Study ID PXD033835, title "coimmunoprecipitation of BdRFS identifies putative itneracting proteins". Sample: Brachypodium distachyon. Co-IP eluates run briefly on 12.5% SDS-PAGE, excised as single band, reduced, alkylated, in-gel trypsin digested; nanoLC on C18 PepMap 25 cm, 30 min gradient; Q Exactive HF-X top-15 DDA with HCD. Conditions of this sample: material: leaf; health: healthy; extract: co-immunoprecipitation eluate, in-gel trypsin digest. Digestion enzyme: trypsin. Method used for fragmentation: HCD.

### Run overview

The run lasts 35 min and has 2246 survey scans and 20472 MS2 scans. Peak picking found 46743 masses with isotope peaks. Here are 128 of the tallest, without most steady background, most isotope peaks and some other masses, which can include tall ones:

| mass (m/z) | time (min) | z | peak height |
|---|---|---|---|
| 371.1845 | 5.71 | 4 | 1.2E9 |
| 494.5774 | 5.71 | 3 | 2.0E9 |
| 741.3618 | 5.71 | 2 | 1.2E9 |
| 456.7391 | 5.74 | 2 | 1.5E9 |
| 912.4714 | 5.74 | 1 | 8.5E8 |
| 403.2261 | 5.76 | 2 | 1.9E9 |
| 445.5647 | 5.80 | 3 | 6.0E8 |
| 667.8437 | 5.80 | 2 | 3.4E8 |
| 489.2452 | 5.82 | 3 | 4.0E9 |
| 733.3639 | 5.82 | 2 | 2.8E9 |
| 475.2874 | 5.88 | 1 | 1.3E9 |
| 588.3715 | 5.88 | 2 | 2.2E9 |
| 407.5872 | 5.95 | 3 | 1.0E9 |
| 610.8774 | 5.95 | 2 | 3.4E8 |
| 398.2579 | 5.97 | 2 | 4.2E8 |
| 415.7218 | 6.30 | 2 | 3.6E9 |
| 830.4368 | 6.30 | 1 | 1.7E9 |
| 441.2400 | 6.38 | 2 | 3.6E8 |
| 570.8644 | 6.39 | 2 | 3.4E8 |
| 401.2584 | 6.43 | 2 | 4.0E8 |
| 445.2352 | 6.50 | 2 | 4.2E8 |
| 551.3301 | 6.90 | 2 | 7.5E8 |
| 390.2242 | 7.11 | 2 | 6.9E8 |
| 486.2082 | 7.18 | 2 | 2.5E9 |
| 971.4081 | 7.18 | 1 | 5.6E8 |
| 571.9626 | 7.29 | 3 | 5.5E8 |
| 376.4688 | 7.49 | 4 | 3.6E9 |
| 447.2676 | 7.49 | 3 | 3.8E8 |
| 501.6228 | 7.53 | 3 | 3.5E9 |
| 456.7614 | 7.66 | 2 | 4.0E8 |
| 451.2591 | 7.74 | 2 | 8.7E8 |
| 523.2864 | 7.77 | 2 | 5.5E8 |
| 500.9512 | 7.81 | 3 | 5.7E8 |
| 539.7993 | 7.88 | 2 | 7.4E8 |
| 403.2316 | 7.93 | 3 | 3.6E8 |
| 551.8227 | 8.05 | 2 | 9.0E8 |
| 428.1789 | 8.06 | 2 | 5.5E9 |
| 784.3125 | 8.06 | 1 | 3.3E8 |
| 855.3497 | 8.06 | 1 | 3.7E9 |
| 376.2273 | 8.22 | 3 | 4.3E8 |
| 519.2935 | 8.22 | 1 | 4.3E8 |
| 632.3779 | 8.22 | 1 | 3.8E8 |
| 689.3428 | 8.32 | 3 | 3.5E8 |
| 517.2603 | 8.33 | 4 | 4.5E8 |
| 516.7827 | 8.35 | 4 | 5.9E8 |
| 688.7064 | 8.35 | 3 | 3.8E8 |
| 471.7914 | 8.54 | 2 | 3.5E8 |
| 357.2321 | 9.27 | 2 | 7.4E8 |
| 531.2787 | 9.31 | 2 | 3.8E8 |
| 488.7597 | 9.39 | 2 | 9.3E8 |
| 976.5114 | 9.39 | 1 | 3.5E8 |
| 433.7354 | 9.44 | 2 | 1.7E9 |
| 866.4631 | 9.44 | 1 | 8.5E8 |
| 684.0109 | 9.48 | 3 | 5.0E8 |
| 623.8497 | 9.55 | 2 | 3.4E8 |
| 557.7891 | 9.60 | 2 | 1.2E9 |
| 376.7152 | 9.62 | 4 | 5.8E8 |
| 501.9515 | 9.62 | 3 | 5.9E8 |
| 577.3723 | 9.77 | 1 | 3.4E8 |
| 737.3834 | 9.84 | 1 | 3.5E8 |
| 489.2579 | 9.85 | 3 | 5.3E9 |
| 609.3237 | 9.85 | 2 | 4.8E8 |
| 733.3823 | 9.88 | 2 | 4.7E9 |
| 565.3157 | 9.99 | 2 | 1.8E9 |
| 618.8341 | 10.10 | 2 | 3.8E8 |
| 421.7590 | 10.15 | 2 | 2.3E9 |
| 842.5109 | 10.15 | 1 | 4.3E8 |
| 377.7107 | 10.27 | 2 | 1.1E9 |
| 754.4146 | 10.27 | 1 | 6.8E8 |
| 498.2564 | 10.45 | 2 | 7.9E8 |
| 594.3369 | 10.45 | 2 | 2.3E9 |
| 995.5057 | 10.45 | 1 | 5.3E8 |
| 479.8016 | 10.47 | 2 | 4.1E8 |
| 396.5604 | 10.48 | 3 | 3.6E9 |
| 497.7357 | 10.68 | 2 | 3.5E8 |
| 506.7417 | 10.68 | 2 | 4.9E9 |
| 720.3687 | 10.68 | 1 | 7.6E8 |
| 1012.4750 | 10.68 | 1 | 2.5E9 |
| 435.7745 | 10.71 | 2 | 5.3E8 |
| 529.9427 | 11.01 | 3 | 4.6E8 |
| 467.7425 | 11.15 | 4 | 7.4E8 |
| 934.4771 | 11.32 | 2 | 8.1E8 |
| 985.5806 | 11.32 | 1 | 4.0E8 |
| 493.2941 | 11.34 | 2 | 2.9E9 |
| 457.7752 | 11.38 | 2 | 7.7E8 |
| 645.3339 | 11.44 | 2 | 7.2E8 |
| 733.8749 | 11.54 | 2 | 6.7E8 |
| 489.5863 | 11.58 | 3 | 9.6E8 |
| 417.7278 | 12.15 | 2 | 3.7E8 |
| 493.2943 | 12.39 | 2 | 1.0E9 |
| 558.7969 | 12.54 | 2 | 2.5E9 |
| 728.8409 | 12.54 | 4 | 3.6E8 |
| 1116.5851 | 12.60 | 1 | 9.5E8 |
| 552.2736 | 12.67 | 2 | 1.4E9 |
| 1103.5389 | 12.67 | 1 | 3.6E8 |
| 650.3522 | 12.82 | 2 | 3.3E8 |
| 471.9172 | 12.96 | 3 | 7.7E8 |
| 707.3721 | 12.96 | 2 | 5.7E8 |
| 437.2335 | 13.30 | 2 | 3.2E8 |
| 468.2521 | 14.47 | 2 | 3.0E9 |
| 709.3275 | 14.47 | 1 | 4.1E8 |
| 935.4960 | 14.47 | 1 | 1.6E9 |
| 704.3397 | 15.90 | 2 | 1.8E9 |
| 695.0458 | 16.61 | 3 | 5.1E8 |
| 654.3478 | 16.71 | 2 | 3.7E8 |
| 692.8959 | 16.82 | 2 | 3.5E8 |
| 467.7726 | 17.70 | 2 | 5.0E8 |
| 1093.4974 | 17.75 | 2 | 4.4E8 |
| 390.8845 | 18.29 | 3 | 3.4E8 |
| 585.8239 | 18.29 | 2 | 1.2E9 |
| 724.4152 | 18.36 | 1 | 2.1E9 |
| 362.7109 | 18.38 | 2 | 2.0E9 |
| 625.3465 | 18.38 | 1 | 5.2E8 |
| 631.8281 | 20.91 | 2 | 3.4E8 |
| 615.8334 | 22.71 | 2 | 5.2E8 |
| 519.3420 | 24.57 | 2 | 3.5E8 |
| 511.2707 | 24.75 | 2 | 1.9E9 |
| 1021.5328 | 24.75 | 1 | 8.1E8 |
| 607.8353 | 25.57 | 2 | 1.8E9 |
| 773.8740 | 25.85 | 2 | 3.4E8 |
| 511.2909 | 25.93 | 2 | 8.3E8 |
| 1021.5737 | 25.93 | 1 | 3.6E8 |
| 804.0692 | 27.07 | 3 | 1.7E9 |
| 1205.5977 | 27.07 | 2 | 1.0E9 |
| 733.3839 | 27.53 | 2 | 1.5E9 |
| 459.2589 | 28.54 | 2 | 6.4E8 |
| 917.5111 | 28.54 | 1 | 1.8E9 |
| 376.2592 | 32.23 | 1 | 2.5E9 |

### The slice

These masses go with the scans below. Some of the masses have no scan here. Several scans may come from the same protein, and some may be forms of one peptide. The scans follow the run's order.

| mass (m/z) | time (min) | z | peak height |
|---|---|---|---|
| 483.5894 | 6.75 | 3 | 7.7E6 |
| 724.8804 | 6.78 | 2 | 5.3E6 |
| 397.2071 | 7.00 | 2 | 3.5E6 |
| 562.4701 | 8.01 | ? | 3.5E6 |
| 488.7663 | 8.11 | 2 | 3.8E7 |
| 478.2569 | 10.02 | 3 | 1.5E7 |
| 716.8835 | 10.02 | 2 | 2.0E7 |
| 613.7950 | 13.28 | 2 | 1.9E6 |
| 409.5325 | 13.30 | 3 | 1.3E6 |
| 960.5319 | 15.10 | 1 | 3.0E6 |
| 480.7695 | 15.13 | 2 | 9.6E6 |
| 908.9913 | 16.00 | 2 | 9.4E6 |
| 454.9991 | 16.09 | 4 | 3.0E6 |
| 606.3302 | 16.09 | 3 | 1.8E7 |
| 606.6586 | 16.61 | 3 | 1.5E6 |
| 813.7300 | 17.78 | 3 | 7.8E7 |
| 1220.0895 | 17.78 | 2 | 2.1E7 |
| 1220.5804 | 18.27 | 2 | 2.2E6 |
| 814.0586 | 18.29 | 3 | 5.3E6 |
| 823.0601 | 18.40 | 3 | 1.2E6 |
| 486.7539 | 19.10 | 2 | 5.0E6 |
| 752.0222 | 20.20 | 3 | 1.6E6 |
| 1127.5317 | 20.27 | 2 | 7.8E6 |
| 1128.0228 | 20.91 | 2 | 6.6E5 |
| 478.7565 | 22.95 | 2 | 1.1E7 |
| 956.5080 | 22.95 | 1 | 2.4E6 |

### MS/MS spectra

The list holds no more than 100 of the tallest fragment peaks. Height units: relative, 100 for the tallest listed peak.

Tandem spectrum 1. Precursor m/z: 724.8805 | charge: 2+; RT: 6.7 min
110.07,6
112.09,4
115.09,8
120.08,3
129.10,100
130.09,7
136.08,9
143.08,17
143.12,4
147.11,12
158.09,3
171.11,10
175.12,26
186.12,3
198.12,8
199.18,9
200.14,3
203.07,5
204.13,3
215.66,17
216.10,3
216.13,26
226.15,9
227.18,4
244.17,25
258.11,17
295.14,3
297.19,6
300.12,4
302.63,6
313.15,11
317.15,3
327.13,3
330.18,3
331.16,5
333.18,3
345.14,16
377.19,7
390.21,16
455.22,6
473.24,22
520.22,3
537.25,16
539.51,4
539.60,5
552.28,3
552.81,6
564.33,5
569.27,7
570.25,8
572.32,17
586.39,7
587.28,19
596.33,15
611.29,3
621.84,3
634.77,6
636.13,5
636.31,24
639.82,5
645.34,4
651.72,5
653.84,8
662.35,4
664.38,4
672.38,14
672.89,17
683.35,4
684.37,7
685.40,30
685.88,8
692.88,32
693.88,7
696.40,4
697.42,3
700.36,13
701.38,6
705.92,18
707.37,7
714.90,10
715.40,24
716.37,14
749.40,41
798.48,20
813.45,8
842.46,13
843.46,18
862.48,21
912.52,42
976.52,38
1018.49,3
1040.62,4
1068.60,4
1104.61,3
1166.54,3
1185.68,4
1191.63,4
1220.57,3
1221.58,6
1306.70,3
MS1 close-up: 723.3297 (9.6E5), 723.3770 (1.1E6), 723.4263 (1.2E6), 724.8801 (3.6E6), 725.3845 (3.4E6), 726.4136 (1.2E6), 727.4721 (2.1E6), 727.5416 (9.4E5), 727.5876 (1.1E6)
Putative peptide: AADSKNILVM(ox)GGTR
Confidence in the match: firm, 99%
Could also be: none
Protein: NAD-dependent epimerase/dehydratase domain-containing protein (LOC100821428, I1IIN2)
Annotation:
175.12	y1
390.21	y4
537.25	y5
636.31	y6
749.40	y7
862.48	y8
976.52	y9
552.81	y10++
596.33	y11++
653.84	y12++
143.08	b2
258.11	b3
345.14	b4
473.24	b5
587.28	b6
700.36	b7
813.45	b8
912.52	b9
158.09	y1-NH3
520.22	y5-NH3
572.32	y6-CH4SO
685.40	y7-CH4SO
798.48	y8-CH4SO
1040.62	y10-CH4SO
564.33	y11-CH4SO++
621.84	y12-CH4SO++
327.13	b4-H2O
455.22	b5-H2O
569.27	b6-H2O
570.25	b6-NH3
115.09	a2
317.15	a4
692.88	precursor-CH4SO++
716.37	precursor-NH3++
216.10	internal GGT
313.15	internal DSK-H2O
330.18	internal SKN
331.16	internal DSK
112.09	immonium R-NH3

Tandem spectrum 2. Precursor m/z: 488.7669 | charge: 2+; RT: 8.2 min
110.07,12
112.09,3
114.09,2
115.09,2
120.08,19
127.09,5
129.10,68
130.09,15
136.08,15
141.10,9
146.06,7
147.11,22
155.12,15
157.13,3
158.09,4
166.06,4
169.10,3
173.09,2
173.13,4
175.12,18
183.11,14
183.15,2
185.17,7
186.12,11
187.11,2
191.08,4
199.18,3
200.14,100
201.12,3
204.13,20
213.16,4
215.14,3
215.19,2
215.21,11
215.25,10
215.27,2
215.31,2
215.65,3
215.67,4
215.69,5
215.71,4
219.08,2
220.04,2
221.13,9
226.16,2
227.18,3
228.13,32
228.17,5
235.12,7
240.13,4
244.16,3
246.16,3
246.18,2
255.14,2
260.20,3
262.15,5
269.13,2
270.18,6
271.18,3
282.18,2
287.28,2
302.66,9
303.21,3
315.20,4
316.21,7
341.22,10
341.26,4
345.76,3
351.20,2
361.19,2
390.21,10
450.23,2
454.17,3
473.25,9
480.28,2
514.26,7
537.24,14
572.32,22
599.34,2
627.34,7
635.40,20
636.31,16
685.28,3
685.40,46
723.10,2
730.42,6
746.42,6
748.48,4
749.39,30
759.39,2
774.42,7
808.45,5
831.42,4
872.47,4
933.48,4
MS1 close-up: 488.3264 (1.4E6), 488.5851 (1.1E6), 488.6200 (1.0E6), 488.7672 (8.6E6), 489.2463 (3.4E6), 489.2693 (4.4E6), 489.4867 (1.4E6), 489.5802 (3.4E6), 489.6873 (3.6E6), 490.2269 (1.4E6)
Against scan 1, this peptide measures about 472.23 Da lighter. The peaks in common include that scan's y1, y4, y5, y6 and y7. Shifted by that mass: scan 1's b7 to 228.13 (b2 here), b8 to 341.22 (b3 here).
Putative peptide: NILVM(ox)GGTR
Confidence in the match: fair, 70%
Could also be: none
Protein: NAD-dependent epimerase/dehydratase domain-containing protein (LOC100821428, I1IIN2), if the peptide is right
Annotation:
175.12	y1
390.21	y4
537.24	y5
269.13	y5++
636.31	y6
749.39	y7
228.13	b2
341.22	b3
158.09	y1-NH3
473.25	y5-CH4SO
572.32	y6-CH4SO
685.40	y7-CH4SO
200.14	a2
112.09	immonium R-NH3

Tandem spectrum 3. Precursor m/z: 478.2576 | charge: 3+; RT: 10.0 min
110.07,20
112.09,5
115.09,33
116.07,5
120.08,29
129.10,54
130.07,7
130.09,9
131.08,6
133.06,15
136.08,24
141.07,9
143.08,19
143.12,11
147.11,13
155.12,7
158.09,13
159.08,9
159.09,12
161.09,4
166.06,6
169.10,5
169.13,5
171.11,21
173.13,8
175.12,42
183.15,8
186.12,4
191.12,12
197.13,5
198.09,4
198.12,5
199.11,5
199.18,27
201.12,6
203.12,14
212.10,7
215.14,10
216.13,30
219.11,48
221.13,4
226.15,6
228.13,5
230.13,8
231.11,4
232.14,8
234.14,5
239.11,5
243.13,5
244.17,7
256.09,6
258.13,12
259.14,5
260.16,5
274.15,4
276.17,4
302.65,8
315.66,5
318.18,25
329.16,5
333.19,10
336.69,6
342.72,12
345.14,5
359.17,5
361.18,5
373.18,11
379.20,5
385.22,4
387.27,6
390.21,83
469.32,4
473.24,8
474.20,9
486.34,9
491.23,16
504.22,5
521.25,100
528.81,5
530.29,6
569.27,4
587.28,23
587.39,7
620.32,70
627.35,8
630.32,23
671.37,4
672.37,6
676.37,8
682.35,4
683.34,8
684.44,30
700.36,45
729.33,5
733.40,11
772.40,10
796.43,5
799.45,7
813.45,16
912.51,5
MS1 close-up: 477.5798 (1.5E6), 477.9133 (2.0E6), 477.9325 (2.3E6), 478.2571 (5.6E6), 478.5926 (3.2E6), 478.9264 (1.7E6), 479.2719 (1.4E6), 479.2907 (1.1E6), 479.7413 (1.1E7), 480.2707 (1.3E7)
Compared with scan 1, this peptide measures about 16.00 Da lighter. Recurring here: scan 1's b4, b5, b6, b7, b8, b9, y1 and y4. Moved by the same mass: scan 1's y5 to 521.25, y6 to 620.32, y7 to 733.40.
Putative peptide: AADSKNILVMGGTR
Confidence in the match: firm, 99%
Could also be: none
Protein: NAD-dependent epimerase/dehydratase domain-containing protein (LOC100821428, I1IIN2)
Annotation:
175.12	y1
276.17	y2
333.19	y3
390.21	y4
521.25	y5
620.32	y6
733.40	y7
143.08	b2
345.14	b4
473.24	b5
587.28	b6
700.36	b7
813.45	b8
912.51	b9
158.09	y1-NH3
259.14	y2-NH3
373.18	y4-NH3
504.22	y5-NH3
569.27	b6-H2O
682.35	b7-H2O
683.34	b7-NH3
115.09	a2
672.37	a7
131.08	internal GT-CO
141.07	internal GT-H2O
159.08	internal GT
198.12	internal SK-H2O
216.13	internal SK
228.13	internal NI
469.32	internal KNIL
112.09	immonium R-NH3

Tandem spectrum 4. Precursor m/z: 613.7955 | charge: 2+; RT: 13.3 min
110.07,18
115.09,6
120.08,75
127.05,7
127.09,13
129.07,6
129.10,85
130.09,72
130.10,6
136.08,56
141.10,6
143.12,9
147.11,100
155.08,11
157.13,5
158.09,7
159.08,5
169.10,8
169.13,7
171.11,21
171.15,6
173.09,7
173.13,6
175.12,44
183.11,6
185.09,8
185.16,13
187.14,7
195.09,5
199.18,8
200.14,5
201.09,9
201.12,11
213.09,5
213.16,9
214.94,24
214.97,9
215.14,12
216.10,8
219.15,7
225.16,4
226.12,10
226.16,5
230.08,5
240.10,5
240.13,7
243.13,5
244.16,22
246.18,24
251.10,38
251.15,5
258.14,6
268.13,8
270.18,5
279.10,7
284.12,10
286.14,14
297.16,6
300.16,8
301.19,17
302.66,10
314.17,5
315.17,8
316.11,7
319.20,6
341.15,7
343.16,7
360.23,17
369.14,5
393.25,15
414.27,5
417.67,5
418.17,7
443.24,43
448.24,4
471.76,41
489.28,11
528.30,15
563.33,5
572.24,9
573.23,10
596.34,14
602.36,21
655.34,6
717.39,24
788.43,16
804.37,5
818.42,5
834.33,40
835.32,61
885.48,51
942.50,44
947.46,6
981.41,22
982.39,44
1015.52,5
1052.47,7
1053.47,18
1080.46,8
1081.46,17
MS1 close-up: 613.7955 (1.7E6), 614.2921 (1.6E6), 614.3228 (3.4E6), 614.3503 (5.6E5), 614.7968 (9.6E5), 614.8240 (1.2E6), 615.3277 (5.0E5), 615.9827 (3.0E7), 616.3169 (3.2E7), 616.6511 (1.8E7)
Putative peptide: GDRQDFDFVK
Confidence in the match: good, 90%
Could also be: none
Protein: NAD-dependent epimerase/dehydratase domain-containing protein (LOC100821428, I1IIN2)
Annotation:
147.11	y1
246.18	y2
393.25	y3
655.34	y5
572.24	b5
834.33	b7
417.67	b7++
981.41	b8
1080.46	b9
129.10	y1-H2O
130.09	y1-NH3
1052.47	a9
120.08	immonium F
130.10	y1-H2O iso1

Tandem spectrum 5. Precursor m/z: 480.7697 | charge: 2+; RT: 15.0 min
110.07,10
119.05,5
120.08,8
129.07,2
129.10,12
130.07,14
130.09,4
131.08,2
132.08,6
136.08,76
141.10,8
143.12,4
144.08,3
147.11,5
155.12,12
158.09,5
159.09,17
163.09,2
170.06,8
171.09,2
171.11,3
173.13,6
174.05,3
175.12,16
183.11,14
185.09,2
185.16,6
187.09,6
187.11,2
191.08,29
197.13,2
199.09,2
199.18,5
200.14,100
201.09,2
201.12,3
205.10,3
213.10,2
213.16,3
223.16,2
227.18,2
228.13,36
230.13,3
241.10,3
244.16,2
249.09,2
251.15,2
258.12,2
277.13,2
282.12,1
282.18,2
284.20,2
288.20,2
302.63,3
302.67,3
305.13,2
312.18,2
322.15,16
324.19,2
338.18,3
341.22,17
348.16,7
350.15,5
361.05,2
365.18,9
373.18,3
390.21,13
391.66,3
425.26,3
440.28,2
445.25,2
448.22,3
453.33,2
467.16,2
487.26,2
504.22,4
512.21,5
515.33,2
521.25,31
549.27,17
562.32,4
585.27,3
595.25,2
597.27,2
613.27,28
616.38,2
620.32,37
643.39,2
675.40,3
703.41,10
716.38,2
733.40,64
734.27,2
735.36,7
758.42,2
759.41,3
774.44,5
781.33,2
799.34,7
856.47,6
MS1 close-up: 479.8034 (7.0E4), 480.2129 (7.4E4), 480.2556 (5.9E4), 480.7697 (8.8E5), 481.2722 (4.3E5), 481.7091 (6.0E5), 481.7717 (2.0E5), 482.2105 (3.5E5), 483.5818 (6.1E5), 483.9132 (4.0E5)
Against scan 3, this peptide measures about 472.23 Da lighter. Shared peaks include scan 3's y1, y4, y5, y6 and y7. Shifted by that mass: scan 3's b7 to 228.13 (b2 here), b8 to 341.22 (b3 here), b9 to 440.28 (b4 here).
Putative peptide: NILVMGGTR
Confidence in the match: good, 85%
Could also be: none
Protein: NAD-dependent epimerase/dehydratase domain-containing protein (LOC100821428, I1IIN2)
Annotation:
175.12	y1
390.21	y4
521.25	y5
620.32	y6
733.40	y7
228.13	b2
341.22	b3
440.28	b4
158.09	y1-NH3
373.18	y4-NH3
504.22	y5-NH3
716.38	y7-NH3
324.19	b3-NH3
200.14	a2
185.16	internal LV-CO
199.18	internal IL-CO
213.16	internal LV
227.18	internal IL

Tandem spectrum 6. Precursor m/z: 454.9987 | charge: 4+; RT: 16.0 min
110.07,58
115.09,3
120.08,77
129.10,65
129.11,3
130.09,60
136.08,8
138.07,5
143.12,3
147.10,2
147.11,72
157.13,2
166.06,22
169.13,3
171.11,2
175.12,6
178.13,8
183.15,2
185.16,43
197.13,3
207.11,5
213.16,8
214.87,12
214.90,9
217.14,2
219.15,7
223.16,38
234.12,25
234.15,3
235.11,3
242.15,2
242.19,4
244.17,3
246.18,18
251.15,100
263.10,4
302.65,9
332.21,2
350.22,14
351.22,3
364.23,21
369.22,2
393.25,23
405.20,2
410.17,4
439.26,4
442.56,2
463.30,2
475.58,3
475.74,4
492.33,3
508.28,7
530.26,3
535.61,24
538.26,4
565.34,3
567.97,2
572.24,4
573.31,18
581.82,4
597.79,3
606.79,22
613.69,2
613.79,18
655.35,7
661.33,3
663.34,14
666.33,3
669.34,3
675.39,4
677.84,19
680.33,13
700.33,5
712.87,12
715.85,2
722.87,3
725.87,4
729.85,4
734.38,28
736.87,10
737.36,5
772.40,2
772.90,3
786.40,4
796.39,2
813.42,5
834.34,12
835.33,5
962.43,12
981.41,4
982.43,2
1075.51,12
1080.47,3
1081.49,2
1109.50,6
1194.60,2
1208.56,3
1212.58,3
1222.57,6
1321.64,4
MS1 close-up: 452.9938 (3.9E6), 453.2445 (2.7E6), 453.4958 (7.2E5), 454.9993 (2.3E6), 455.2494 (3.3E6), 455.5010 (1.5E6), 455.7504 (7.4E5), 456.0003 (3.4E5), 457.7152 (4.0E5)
Compared with scan 4, the neutral mass is about 590.39 Da heavier. Recurring here: scan 4's y1, y2, y3 and y5. Shifted by that mass, divided by the ion's charge: that scan's b7++ to 712.87 (b12++ here).
Putative peptide: VLHLKGDRQDFDFVK
Confidence in the match: firm, 99%
Could also be: none
Protein: NAD-dependent epimerase/dehydratase domain-containing protein (LOC100821428, I1IIN2)
Annotation:
147.11	y1
246.18	y2
393.25	y3
197.13	y3++
508.28	y4
655.35	y5
613.79	y10++
677.84	y11++
734.38	y12++
535.61	y13+++
573.31	y14+++
213.16	b2
350.22	b3
463.30	b4
581.82	b10++
712.87	b12++
475.58	b12+++
786.40	b13++
129.10	y1-H2O
130.09	y1-NH3
1208.56	y10-H2O
725.87	y12-NH3++
332.21	b3-H2O
185.16	a2
223.16	internal LH-CO
235.11	internal DF-CO
242.19	internal LK
251.15	internal LH
263.10	internal DF
364.23	internal LHL
410.17	internal FDF
492.33	internal LHLK
110.07	immonium H
120.08	immonium F
129.11	immonium R

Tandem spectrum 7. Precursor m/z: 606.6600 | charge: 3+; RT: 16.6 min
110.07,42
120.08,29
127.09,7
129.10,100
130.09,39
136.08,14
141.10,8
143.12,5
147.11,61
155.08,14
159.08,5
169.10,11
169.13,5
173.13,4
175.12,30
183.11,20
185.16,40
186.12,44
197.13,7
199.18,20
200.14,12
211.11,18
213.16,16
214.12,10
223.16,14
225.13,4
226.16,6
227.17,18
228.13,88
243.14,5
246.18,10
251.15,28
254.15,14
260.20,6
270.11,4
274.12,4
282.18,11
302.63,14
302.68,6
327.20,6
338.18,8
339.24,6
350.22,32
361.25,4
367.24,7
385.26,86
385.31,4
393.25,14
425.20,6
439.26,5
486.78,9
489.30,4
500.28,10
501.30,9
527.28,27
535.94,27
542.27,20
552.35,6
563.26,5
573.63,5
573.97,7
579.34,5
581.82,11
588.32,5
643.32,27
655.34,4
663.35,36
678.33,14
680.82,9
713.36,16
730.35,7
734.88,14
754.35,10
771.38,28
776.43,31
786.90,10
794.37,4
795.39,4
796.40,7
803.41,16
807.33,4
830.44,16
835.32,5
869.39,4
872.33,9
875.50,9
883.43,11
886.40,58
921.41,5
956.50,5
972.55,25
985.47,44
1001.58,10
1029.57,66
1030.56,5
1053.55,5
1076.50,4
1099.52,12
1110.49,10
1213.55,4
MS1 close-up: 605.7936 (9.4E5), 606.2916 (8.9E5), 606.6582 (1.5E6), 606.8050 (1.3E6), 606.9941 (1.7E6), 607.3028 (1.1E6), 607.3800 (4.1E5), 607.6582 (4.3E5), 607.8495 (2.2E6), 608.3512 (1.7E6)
Against scan 6, this peptide measures about 0.99 Da heavier. Shared peaks include that scan's b2, b3, y1, y2, y3, y3++ and y5. Shifted by that mass, divided by the ion's charge: that scan's b12++ to 713.36, b13++ to 786.90, y11++ to 678.33, y12++ to 734.88, y13+++ to 535.94.
Putative peptide: VLHLKGDRQ(deam)DFDFVK
Confidence in the match: good, 90%
Could also be: none
Protein: NAD-dependent epimerase/dehydratase domain-containing protein (LOC100821428, I1IIN2)
Annotation:
147.11	y1
246.18	y2
393.25	y3
197.13	y3++
655.34	y5
678.33	y11++
734.88	y12++
803.41	y13++
535.94	y13+++
573.63	y14+++
213.16	b2
350.22	b3
713.36	b12++
786.90	b13++
129.10	y1-H2O
130.09	y1-NH3
185.16	a2
110.07	immonium H
120.08	immonium F
573.97	y14+++ iso1

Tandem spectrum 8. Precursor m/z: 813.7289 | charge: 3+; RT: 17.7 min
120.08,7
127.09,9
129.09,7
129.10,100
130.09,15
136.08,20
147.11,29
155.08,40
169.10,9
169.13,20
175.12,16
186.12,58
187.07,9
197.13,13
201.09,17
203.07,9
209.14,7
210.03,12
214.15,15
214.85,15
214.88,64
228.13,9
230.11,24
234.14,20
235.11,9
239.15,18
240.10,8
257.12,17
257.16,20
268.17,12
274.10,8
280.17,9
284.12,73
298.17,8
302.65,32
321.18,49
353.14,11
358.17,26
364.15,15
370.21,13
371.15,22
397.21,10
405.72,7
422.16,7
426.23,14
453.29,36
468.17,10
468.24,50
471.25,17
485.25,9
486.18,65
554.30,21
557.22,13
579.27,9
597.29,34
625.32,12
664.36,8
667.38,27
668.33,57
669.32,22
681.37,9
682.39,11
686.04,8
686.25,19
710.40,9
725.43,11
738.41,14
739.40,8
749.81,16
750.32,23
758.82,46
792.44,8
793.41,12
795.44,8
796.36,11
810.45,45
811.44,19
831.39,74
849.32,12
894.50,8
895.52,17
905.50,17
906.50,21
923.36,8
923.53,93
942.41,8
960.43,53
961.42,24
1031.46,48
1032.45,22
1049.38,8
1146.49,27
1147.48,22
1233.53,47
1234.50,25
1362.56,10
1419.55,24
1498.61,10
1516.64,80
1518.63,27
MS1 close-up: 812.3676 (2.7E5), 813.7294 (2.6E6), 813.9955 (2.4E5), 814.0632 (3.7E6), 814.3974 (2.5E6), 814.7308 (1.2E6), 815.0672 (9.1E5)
Putative peptide: GKAPVTQQLPGESDAEYAEFSSK
Confidence in the match: firm, 99%
Could also be: none
Protein: NAD-dependent epimerase/dehydratase domain-containing protein (LOC100821428, I1IIN2)
Annotation:
147.11	y1
234.14	y2
321.18	y3
468.24	y4
597.29	y5
668.33	y6
831.39	y7
960.43	y8
1031.46	y9
1146.49	y10
1233.53	y11
1362.56	y12
1516.64	y14
758.82	y14++
186.12	b2
257.16	b3
453.29	b5
682.39	b7
810.45	b8
405.72	b8++
923.53	b9
129.10	y1-H2O
130.09	y1-NH3
579.27	y5-H2O
942.41	y8-H2O
1498.61	y14-H2O
749.81	y14-H2O++
750.32	y14-NH3++
169.10	b2-NH3
239.15	b3-H2O
120.08	b3-H2O++
792.44	b8-H2O
793.41	b8-NH3
397.21	b8-NH3++
906.50	b9-NH3
127.09	internal PG-CO
155.08	internal PG
169.13	internal PV-CO
187.07	internal GE
197.13	internal PV
201.09	internal AE
203.07	internal SD
230.11	internal TQ
235.11	internal YA
257.12	internal QQ
268.17	internal APV
274.10	internal GES
280.17	internal PVT-H2O
284.12	internal PGE
298.17	internal PVT
358.17	internal TQQ
364.15	internal AEY
370.21	internal QQL
371.15	internal PGES
426.23	internal PVTQ
471.25	internal TQQL
486.18	internal PGESD
557.22	internal PGESDA
667.38	internal PVTQQL
136.08	immonium Y

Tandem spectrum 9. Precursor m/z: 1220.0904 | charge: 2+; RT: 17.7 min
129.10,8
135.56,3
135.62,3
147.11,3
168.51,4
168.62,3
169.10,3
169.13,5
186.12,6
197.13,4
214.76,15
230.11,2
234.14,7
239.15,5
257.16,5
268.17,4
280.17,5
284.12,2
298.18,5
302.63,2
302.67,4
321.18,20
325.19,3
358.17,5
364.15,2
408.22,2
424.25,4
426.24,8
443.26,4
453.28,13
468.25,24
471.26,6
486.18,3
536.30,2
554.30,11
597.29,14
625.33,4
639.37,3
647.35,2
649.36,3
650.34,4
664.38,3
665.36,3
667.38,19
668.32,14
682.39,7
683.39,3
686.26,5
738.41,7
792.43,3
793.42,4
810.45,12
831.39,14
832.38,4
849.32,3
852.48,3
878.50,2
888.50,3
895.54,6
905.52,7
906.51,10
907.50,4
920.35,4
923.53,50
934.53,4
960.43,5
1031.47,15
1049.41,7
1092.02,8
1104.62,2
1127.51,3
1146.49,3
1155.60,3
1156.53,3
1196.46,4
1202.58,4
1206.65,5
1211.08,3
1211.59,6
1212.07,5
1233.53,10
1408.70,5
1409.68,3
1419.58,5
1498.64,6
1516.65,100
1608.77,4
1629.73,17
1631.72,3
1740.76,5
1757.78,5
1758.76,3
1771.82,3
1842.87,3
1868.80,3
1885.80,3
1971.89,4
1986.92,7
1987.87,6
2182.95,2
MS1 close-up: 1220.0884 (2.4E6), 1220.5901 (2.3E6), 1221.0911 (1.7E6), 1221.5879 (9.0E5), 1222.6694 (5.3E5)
The same neutral mass as scan 8, in a different charge state and at about the same time. Recurring here: scan 8's y5, y6, y7, y8, y9, y10, y11 and y14.
Putative peptide: GKAPVTQQLPGESDAEYAEFSSK
Confidence in the match: firm, 99%
Could also be: none
Protein: NAD-dependent epimerase/dehydratase domain-containing protein (LOC100821428, I1IIN2)
Annotation:
147.11	y1
234.14	y2
321.18	y3
468.25	y4
597.29	y5
668.32	y6
831.39	y7
960.43	y8
1031.47	y9
1146.49	y10
1233.53	y11
1419.58	y13
1516.65	y14
1629.73	y15
1757.78	y16
1092.02	y20++
186.12	b2
257.16	b3
453.28	b5
682.39	b7
810.45	b8
923.53	b9
1206.65	b12
647.35	b13++
1408.70	b14
1608.77	b16
1842.87	b18
129.10	y1-H2O
1498.64	y14-H2O
1740.76	y16-NH3
1868.80	y17-NH3
169.10	b2-NH3
239.15	b3-H2O
664.38	b7-H2O
665.36	b7-NH3
792.43	b8-H2O
793.42	b8-NH3
905.52	b9-H2O
906.51	b9-NH3
895.54	a9
1211.08	precursor-H2O++
1211.59	precursor-NH3++
169.13	internal PV-CO
197.13	internal PV
230.11	internal TQ
268.17	internal APV
280.17	internal PVT-H2O
284.12	internal PGE
298.18	internal PVT
358.17	internal TQQ
364.15	internal AEY
426.24	internal PVTQ
471.26	internal TQQL
486.18	internal PGESD
667.38	internal PVTQQL

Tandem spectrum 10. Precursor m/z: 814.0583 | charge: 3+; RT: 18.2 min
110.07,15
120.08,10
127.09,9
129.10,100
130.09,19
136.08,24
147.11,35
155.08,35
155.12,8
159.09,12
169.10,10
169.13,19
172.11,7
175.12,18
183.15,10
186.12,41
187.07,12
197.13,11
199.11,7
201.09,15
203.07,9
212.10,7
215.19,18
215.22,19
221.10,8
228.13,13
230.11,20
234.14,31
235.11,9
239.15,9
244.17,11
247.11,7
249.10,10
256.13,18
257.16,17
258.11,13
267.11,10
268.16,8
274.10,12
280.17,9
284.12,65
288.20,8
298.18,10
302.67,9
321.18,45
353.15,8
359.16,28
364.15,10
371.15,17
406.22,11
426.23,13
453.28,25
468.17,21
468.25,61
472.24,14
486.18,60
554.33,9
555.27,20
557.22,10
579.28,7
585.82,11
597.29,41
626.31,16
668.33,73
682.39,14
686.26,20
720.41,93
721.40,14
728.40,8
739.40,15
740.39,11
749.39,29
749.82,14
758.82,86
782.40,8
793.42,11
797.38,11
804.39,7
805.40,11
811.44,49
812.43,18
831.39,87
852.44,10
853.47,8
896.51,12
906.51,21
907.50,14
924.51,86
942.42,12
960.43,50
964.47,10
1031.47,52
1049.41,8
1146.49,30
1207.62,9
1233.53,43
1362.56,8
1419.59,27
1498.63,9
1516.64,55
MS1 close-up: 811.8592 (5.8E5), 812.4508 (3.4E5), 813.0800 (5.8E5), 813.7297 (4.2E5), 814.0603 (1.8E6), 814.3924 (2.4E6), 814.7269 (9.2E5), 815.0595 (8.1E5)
Relative to scan 9, this peptide measures about 0.99 Da heavier. Shared peaks include that scan's y6, y7, y8, y9, y10, y11, y13 and y14. Shifted by that mass: that scan's b8 to 811.44, b9 to 924.51, b12 to 1207.62.
Putative peptide: GKAPVTQQ(deam)LPGESDAEYAEFSSK
Confidence in the match: good, 95%
Could also be: none
Protein: NAD-dependent epimerase/dehydratase domain-containing protein (LOC100821428, I1IIN2)
Annotation:
147.11	y1
234.14	y2
321.18	y3
468.25	y4
597.29	y5
668.33	y6
831.39	y7
960.43	y8
1031.47	y9
1146.49	y10
1233.53	y11
1362.56	y12
1419.59	y13
1516.64	y14
758.82	y14++
186.12	b2
257.16	b3
453.28	b5
554.33	b6
682.39	b7
811.44	b8
406.22	b8++
924.51	b9
1207.62	b12
129.10	y1-H2O
130.09	y1-NH3
579.28	y5-H2O
942.42	y8-H2O
1498.63	y14-H2O
749.82	y14-H2O++
169.10	b2-NH3
239.15	b3-H2O
120.08	b3-H2O++
793.42	b8-H2O
906.51	b9-H2O
127.09	internal PG-CO
155.08	internal PG
169.13	internal PV-CO
187.07	internal GE
197.13	internal PV
201.09	internal AE
203.07	internal SD
212.10	internal TQ-H2O
230.11	internal TQ
235.11	internal YA
258.11	internal QQ(deam)
268.16	internal APV
274.10	internal GES
280.17	internal PVT-H2O
284.12	internal PGE
298.18	internal PVT
359.16	internal TQQ(deam)
364.15	internal AEY
426.23	internal PVTQ
472.24	internal TQQ(deam)L
486.18	internal PGESD
557.22	internal PGESDA
136.08	immonium Y

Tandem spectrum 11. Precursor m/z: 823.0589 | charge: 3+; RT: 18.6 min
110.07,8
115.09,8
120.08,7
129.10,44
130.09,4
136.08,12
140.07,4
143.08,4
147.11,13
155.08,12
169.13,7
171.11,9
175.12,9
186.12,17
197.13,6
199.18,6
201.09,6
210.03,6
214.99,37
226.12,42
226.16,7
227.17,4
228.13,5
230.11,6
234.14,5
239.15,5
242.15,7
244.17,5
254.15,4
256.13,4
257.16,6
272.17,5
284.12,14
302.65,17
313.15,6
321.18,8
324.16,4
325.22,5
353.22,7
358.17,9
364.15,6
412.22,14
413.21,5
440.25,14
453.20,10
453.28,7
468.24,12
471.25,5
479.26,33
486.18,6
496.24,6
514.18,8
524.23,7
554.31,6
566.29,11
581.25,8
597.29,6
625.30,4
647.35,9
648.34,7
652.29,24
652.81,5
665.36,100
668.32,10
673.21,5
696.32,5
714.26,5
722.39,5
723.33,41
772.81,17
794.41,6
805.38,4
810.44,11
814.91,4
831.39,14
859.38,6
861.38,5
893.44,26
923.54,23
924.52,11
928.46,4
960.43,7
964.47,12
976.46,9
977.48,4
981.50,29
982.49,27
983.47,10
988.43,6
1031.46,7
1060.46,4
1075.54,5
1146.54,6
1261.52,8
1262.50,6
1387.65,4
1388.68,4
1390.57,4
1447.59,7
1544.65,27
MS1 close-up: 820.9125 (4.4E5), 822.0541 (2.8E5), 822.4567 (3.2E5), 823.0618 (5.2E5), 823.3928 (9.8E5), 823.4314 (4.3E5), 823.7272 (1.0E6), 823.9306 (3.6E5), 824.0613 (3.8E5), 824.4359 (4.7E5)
Relative to scan 9, the neutral mass is about 27.99 Da heavier. Recurring here: scan 9's y2, y3, y4, y5, y6, y7, y8 and y9. Shifted by that mass: scan 9's y11 to 1261.52, y13 to 1447.59, y14 to 1544.65.
Putative peptide: GKAPVTQQLPGES(fo)DAEYAEFSSK
Confidence in the match: good, 85%
Could also be: none
Protein: NAD-dependent epimerase/dehydratase domain-containing protein (LOC100821428, I1IIN2)
Annotation:
147.11	y1
234.14	y2
321.18	y3
468.24	y4
597.29	y5
668.32	y6
831.39	y7
960.43	y8
1031.46	y9
1261.52	y11
1390.57	y12
1447.59	y13
1544.65	y14
772.81	y14++
186.12	b2
257.16	b3
453.28	b5
810.44	b8
923.54	b9
129.10	y1-H2O
130.09	y1-NH3
239.15	b3-H2O
120.08	b3-H2O++
665.36	b7-NH3
284.12	internal PGE
358.17	internal TQQ
364.15	internal AEY
471.25	internal TQQL
514.18	internal PGES(fo)D
136.08	immonium Y

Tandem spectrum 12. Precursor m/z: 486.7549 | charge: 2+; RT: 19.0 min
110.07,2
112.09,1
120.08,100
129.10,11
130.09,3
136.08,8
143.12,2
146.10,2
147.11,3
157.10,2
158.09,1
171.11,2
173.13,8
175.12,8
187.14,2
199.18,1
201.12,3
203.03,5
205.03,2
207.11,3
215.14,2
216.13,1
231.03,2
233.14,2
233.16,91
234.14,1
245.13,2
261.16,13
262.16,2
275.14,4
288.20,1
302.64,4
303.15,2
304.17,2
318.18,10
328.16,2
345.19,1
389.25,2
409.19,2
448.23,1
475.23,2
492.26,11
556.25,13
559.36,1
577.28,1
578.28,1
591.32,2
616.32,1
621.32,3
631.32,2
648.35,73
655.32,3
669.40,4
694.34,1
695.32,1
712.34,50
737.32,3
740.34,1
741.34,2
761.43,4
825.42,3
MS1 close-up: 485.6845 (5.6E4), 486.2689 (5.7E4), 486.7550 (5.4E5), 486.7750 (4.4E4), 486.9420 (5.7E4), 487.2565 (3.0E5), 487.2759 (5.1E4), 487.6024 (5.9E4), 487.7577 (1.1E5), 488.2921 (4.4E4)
Putative peptide: FIGVFM(ox)SR
Confidence in the match: firm, 99%
Could also be: none
Protein: NAD-dependent epimerase/dehydratase domain-containing protein (LOC100821428, I1IIN2)
Annotation:
175.12	y1
262.16	y2
409.19	y3
556.25	y4
655.32	y5
328.16	y5++
712.34	y6
825.42	y7
261.16	b2
318.18	b3
158.09	y1-NH3
245.13	y2-NH3
345.19	y3-CH4SO
492.26	y4-CH4SO
591.32	y5-CH4SO
648.35	y6-CH4SO
694.34	y6-H2O
695.32	y6-NH3
761.43	y7-CH4SO
233.16	a2
129.10	internal GV-CO
143.12	internal IG-CO
157.10	internal GV
171.11	internal IG
304.17	internal GVF
112.09	immonium R-NH3
120.08	immonium F

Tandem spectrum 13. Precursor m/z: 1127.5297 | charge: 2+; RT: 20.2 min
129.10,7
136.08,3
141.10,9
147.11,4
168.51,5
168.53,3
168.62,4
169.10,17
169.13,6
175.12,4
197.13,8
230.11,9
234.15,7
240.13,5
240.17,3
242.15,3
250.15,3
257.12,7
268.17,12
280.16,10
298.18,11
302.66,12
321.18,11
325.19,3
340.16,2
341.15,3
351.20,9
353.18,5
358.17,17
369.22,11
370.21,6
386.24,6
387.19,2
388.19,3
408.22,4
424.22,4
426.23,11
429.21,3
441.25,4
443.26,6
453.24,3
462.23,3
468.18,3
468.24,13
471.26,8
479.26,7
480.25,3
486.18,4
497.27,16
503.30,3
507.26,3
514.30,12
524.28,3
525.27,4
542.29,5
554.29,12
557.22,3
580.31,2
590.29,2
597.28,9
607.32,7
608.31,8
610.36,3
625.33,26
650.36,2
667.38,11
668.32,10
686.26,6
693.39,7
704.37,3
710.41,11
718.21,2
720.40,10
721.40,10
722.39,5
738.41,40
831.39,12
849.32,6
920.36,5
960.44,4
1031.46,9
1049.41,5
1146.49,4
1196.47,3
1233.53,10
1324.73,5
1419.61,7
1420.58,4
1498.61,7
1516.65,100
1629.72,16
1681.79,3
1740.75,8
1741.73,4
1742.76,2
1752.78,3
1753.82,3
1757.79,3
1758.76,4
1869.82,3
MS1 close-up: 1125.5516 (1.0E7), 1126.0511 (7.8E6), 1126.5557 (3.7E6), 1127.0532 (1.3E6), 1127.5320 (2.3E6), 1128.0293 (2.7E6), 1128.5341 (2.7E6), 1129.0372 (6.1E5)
Against scan 8, this peptide measures about 185.12 Da lighter. Shared peaks include scan 8's y5, y6, y7, y8, y9, y10, y11 and y14. Moved by the same mass: that scan's b5 to 268.17 (b3 here), b7 to 497.27 (b5 here), b8 to 625.33 (b6 here), b9 to 738.41 (b7 here).
Putative peptide: APVTQQLPGESDAEYAEFSSK
Confidence in the match: firm, 99%
Could also be: none
Protein: NAD-dependent epimerase/dehydratase domain-containing protein (LOC100821428, I1IIN2)
Annotation:
147.11	y1
234.15	y2
321.18	y3
468.24	y4
597.28	y5
668.32	y6
831.39	y7
960.44	y8
1031.46	y9
1146.49	y10
1233.53	y11
1516.65	y14
1629.72	y15
1757.79	y16
169.10	b2
268.17	b3
369.22	b4
497.27	b5
625.33	b6
738.41	b7
129.10	y1-H2O
1740.75	y16-NH3
250.15	b3-H2O
351.20	b4-H2O
479.26	b5-H2O
480.25	b5-NH3
607.32	b6-H2O
608.31	b6-NH3
720.40	b7-H2O
721.40	b7-NH3
141.10	a2
240.17	a3
710.41	a7
169.13	internal PV-CO
197.13	internal PV
230.11	internal TQ
242.15	internal QL
257.12	internal QQ
280.16	internal PVT-H2O
298.18	internal PVT
340.16	internal TQQ-H2O
358.17	internal TQQ
370.21	internal QQL
426.23	internal PVTQ
471.26	internal TQQL
486.18	internal PGESD
554.29	internal PVTQQ
557.22	internal PGESDA
667.38	internal PVTQQL
136.08	immonium Y

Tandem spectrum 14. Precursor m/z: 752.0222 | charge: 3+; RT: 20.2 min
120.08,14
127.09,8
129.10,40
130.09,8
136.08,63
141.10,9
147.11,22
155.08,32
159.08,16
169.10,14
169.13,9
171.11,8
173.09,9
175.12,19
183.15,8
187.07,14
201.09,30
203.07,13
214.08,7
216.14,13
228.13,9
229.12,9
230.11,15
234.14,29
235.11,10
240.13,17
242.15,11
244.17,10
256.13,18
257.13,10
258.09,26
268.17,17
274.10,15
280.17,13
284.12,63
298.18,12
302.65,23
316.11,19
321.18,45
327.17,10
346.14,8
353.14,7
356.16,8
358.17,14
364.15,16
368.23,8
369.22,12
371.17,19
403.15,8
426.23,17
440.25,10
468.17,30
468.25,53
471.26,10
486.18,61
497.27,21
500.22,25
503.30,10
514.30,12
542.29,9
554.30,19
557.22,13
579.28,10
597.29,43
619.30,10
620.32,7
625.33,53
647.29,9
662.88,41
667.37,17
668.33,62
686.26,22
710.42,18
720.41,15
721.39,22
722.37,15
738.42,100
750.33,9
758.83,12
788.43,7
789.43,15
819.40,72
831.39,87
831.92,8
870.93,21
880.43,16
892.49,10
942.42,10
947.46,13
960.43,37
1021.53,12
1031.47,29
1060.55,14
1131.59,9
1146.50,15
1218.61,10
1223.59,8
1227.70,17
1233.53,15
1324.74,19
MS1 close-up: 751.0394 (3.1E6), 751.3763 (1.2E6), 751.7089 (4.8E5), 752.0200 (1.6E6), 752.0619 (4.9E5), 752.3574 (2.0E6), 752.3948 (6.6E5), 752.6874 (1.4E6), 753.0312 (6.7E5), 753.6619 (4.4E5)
Same neutral mass as scan 13, at another charge and at about the same time. Shared peaks include that scan's y4, y5, y6, y7, y8, y9, y10 and y11.
Putative peptide: APVTQQLPGESDAEYAEFSSK
Confidence in the match: firm, 99%
Could also be: none
Protein: NAD-dependent epimerase/dehydratase domain-containing protein (LOC100821428, I1IIN2)
Annotation:
147.11	y1
234.14	y2
321.18	y3
468.25	y4
597.29	y5
668.33	y6
831.39	y7
960.43	y8
1031.47	y9
1146.50	y10
1233.53	y11
758.83	y14++
169.10	b2
268.17	b3
369.22	b4
497.27	b5
625.33	b6
738.42	b7
892.49	b9
1021.53	b10
1223.59	b12
129.10	y1-H2O
130.09	y1-NH3
216.14	y2-H2O
579.28	y5-H2O
942.42	y8-H2O
720.41	b7-H2O
721.39	b7-NH3
141.10	a2
710.42	a7
127.09	internal PG-CO
155.08	internal PG
159.08	internal GE-CO
173.09	internal AE-CO
187.07	internal GE
201.09	internal AE
203.07	internal SD
230.11	internal TQ
235.11	internal YA
242.15	internal QL
257.13	internal QQ
280.17	internal PVT-H2O
284.12	internal PGE
298.18	internal PVT
316.11	internal DAE
346.14	internal AEY-H2O
358.17	internal TQQ
364.15	internal AEY
426.23	internal PVTQ
471.26	internal TQQL
486.18	internal PGESD
554.30	internal PVTQQ
557.22	internal PGESDA
667.37	internal PVTQQL
120.08	immonium F
136.08	immonium Y

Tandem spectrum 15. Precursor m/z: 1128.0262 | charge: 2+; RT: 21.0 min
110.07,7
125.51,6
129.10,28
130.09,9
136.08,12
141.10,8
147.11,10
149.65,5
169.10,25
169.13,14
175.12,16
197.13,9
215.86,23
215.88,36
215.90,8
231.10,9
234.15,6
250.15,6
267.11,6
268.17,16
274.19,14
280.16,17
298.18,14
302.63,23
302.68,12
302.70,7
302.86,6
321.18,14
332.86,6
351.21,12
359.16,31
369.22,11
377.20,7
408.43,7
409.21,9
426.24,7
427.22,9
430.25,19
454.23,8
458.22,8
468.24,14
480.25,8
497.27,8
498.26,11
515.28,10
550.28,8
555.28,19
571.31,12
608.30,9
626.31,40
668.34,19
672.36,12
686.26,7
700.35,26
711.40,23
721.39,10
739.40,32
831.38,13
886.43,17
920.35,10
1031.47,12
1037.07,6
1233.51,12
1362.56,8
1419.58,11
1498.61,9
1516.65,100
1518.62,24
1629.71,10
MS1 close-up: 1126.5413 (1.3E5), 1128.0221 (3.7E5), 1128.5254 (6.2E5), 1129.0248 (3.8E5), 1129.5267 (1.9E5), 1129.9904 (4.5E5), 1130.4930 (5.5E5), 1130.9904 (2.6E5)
Relative to scan 13, this peptide measures about 0.99 Da heavier. Shared peaks include that scan's y2, y3, y4, y7, y9, y11, y14 and y15. Moved by the same mass: scan 13's b5 to 498.26, b6 to 626.31, b7 to 739.40.
Putative peptide: APVTQ(deam)QLPGESDAEYAEFSSK
Confidence in the match: fair, 65%
Could also be: APVTQQ(deam)LPGESDAEYAEFSSK - speculative, 30%
Protein: NAD-dependent epimerase/dehydratase domain-containing protein (LOC100821428, I1IIN2)
Annotation for the leading candidate:
147.11	y1
234.15	y2
321.18	y3
468.24	y4
831.38	y7
1031.47	y9
1233.51	y11
1362.56	y12
1419.58	y13
1516.65	y14
1629.71	y15
169.10	b2
268.17	b3
369.22	b4
498.26	b5
626.31	b6
739.40	b7
129.10	y1-H2O
130.09	y1-NH3
1498.61	y14-H2O
250.15	b3-H2O
351.21	b4-H2O
480.25	b5-H2O
608.30	b6-H2O
721.39	b7-H2O
141.10	a2
711.40	a7
169.13	internal PV-CO
197.13	internal PV
231.10	internal TQ(deam)
280.16	internal PVT-H2O
298.18	internal PVT
359.16	internal TQ(deam)Q
427.22	internal PVTQ(deam)
458.22	internal VTQ(deam)Q
555.28	internal PVTQ(deam)Q
136.08	immonium Y

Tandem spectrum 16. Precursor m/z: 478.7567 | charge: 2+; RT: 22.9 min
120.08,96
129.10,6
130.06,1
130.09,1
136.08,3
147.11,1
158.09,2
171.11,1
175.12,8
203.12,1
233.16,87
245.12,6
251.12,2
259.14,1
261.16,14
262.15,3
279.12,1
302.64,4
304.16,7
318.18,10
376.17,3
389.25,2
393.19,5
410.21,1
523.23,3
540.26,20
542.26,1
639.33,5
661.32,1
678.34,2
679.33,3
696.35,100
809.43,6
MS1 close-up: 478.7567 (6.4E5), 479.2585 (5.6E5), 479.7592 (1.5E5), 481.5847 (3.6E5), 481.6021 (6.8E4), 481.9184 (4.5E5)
Compared with scan 12, this peptide measures about 16.00 Da lighter. The peaks in common include scan 12's b2, b3, y1 and y2. Moved by the same mass: scan 12's y3 to 393.19, y4 to 540.26, y5 to 639.33, y6 to 696.35, y7 to 809.43.
Putative peptide: FIGVFMSR
Confidence in the match: firm, 99%
Could also be: none
Protein: NAD-dependent epimerase/dehydratase domain-containing protein (LOC100821428, I1IIN2)
Annotation:
175.12	y1
262.15	y2
393.19	y3
540.26	y4
639.33	y5
696.35	y6
809.43	y7
261.16	b2
318.18	b3
158.09	y1-NH3
245.12	y2-NH3
376.17	y3-NH3
523.23	y4-NH3
678.34	y6-H2O
233.16	a2
171.11	internal IG
251.12	internal FM-CO
279.12	internal FM
304.16	internal GVF
120.08	immonium F

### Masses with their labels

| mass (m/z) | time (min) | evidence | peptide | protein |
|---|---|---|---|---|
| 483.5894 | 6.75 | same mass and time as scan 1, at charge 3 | AADSKNILVM(ox)GGTR | NAD-dependent epimerase/dehydratase domain-containing protein (I1IIN2) |
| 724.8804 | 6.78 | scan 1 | AADSKNILVM(ox)GGTR | NAD-dependent epimerase/dehydratase domain-containing protein (I1IIN2) |
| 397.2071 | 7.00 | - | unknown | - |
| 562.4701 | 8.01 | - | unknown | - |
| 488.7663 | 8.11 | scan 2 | NILVM(ox)GGTR (uncertain) | NAD-dependent epimerase/dehydratase domain-containing protein (I1IIN2), if the peptide is right |
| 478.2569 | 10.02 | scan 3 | AADSKNILVMGGTR | NAD-dependent epimerase/dehydratase domain-containing protein (I1IIN2) |
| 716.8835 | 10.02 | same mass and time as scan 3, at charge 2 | AADSKNILVMGGTR | NAD-dependent epimerase/dehydratase domain-containing protein (I1IIN2) |
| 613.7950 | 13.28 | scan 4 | GDRQDFDFVK | NAD-dependent epimerase/dehydratase domain-containing protein (I1IIN2) |
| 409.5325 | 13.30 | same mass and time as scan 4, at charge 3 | GDRQDFDFVK | NAD-dependent epimerase/dehydratase domain-containing protein (I1IIN2) |
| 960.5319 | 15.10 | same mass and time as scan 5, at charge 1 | NILVMGGTR | NAD-dependent epimerase/dehydratase domain-containing protein (I1IIN2) |
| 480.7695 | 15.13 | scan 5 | NILVMGGTR | NAD-dependent epimerase/dehydratase domain-containing protein (I1IIN2) |
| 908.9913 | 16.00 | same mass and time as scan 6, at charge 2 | VLHLKGDRQDFDFVK | NAD-dependent epimerase/dehydratase domain-containing protein (I1IIN2) |
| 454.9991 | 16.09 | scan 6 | VLHLKGDRQDFDFVK | NAD-dependent epimerase/dehydratase domain-containing protein (I1IIN2) |
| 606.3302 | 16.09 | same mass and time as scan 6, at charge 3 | VLHLKGDRQDFDFVK | NAD-dependent epimerase/dehydratase domain-containing protein (I1IIN2) |
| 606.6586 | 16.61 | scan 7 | VLHLKGDRQ(deam)DFDFVK | NAD-dependent epimerase/dehydratase domain-containing protein (I1IIN2) |
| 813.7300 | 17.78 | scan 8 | GKAPVTQQLPGESDAEYAEFSSK | NAD-dependent epimerase/dehydratase domain-containing protein (I1IIN2) |
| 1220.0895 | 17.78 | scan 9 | GKAPVTQQLPGESDAEYAEFSSK | NAD-dependent epimerase/dehydratase domain-containing protein (I1IIN2) |
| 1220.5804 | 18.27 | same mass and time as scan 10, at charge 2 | GKAPVTQQ(deam)LPGESDAEYAEFSSK | NAD-dependent epimerase/dehydratase domain-containing protein (I1IIN2) |
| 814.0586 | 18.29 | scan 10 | GKAPVTQQ(deam)LPGESDAEYAEFSSK | NAD-dependent epimerase/dehydratase domain-containing protein (I1IIN2) |
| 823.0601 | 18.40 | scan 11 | GKAPVTQQLPGES(fo)DAEYAEFSSK | NAD-dependent epimerase/dehydratase domain-containing protein (I1IIN2) |
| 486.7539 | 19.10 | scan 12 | FIGVFM(ox)SR | NAD-dependent epimerase/dehydratase domain-containing protein (I1IIN2) |
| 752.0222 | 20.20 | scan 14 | APVTQQLPGESDAEYAEFSSK | NAD-dependent epimerase/dehydratase domain-containing protein (I1IIN2) |
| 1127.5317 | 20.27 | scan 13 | APVTQQLPGESDAEYAEFSSK | NAD-dependent epimerase/dehydratase domain-containing protein (I1IIN2) |
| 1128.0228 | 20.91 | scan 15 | APVTQ(deam)QLPGESDAEYAEFSSK (site uncertain) | NAD-dependent epimerase/dehydratase domain-containing protein (I1IIN2) |
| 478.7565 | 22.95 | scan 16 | FIGVFMSR | NAD-dependent epimerase/dehydratase domain-containing protein (I1IIN2) |
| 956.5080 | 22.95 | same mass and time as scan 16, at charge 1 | FIGVFMSR | NAD-dependent epimerase/dehydratase domain-containing protein (I1IIN2) |

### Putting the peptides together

- Scans 1, 3, 4, 5, 6, 7, 8, 9, 10, 11, 12, 13, 14, 15 and 16: 7 peptides of NAD-dependent epimerase/dehydratase domain-containing protein (LOC100821428, I1IIN2). These scans cover residues 50-71 and 86-123 of its 378 residues. Scan 2 may belong here too.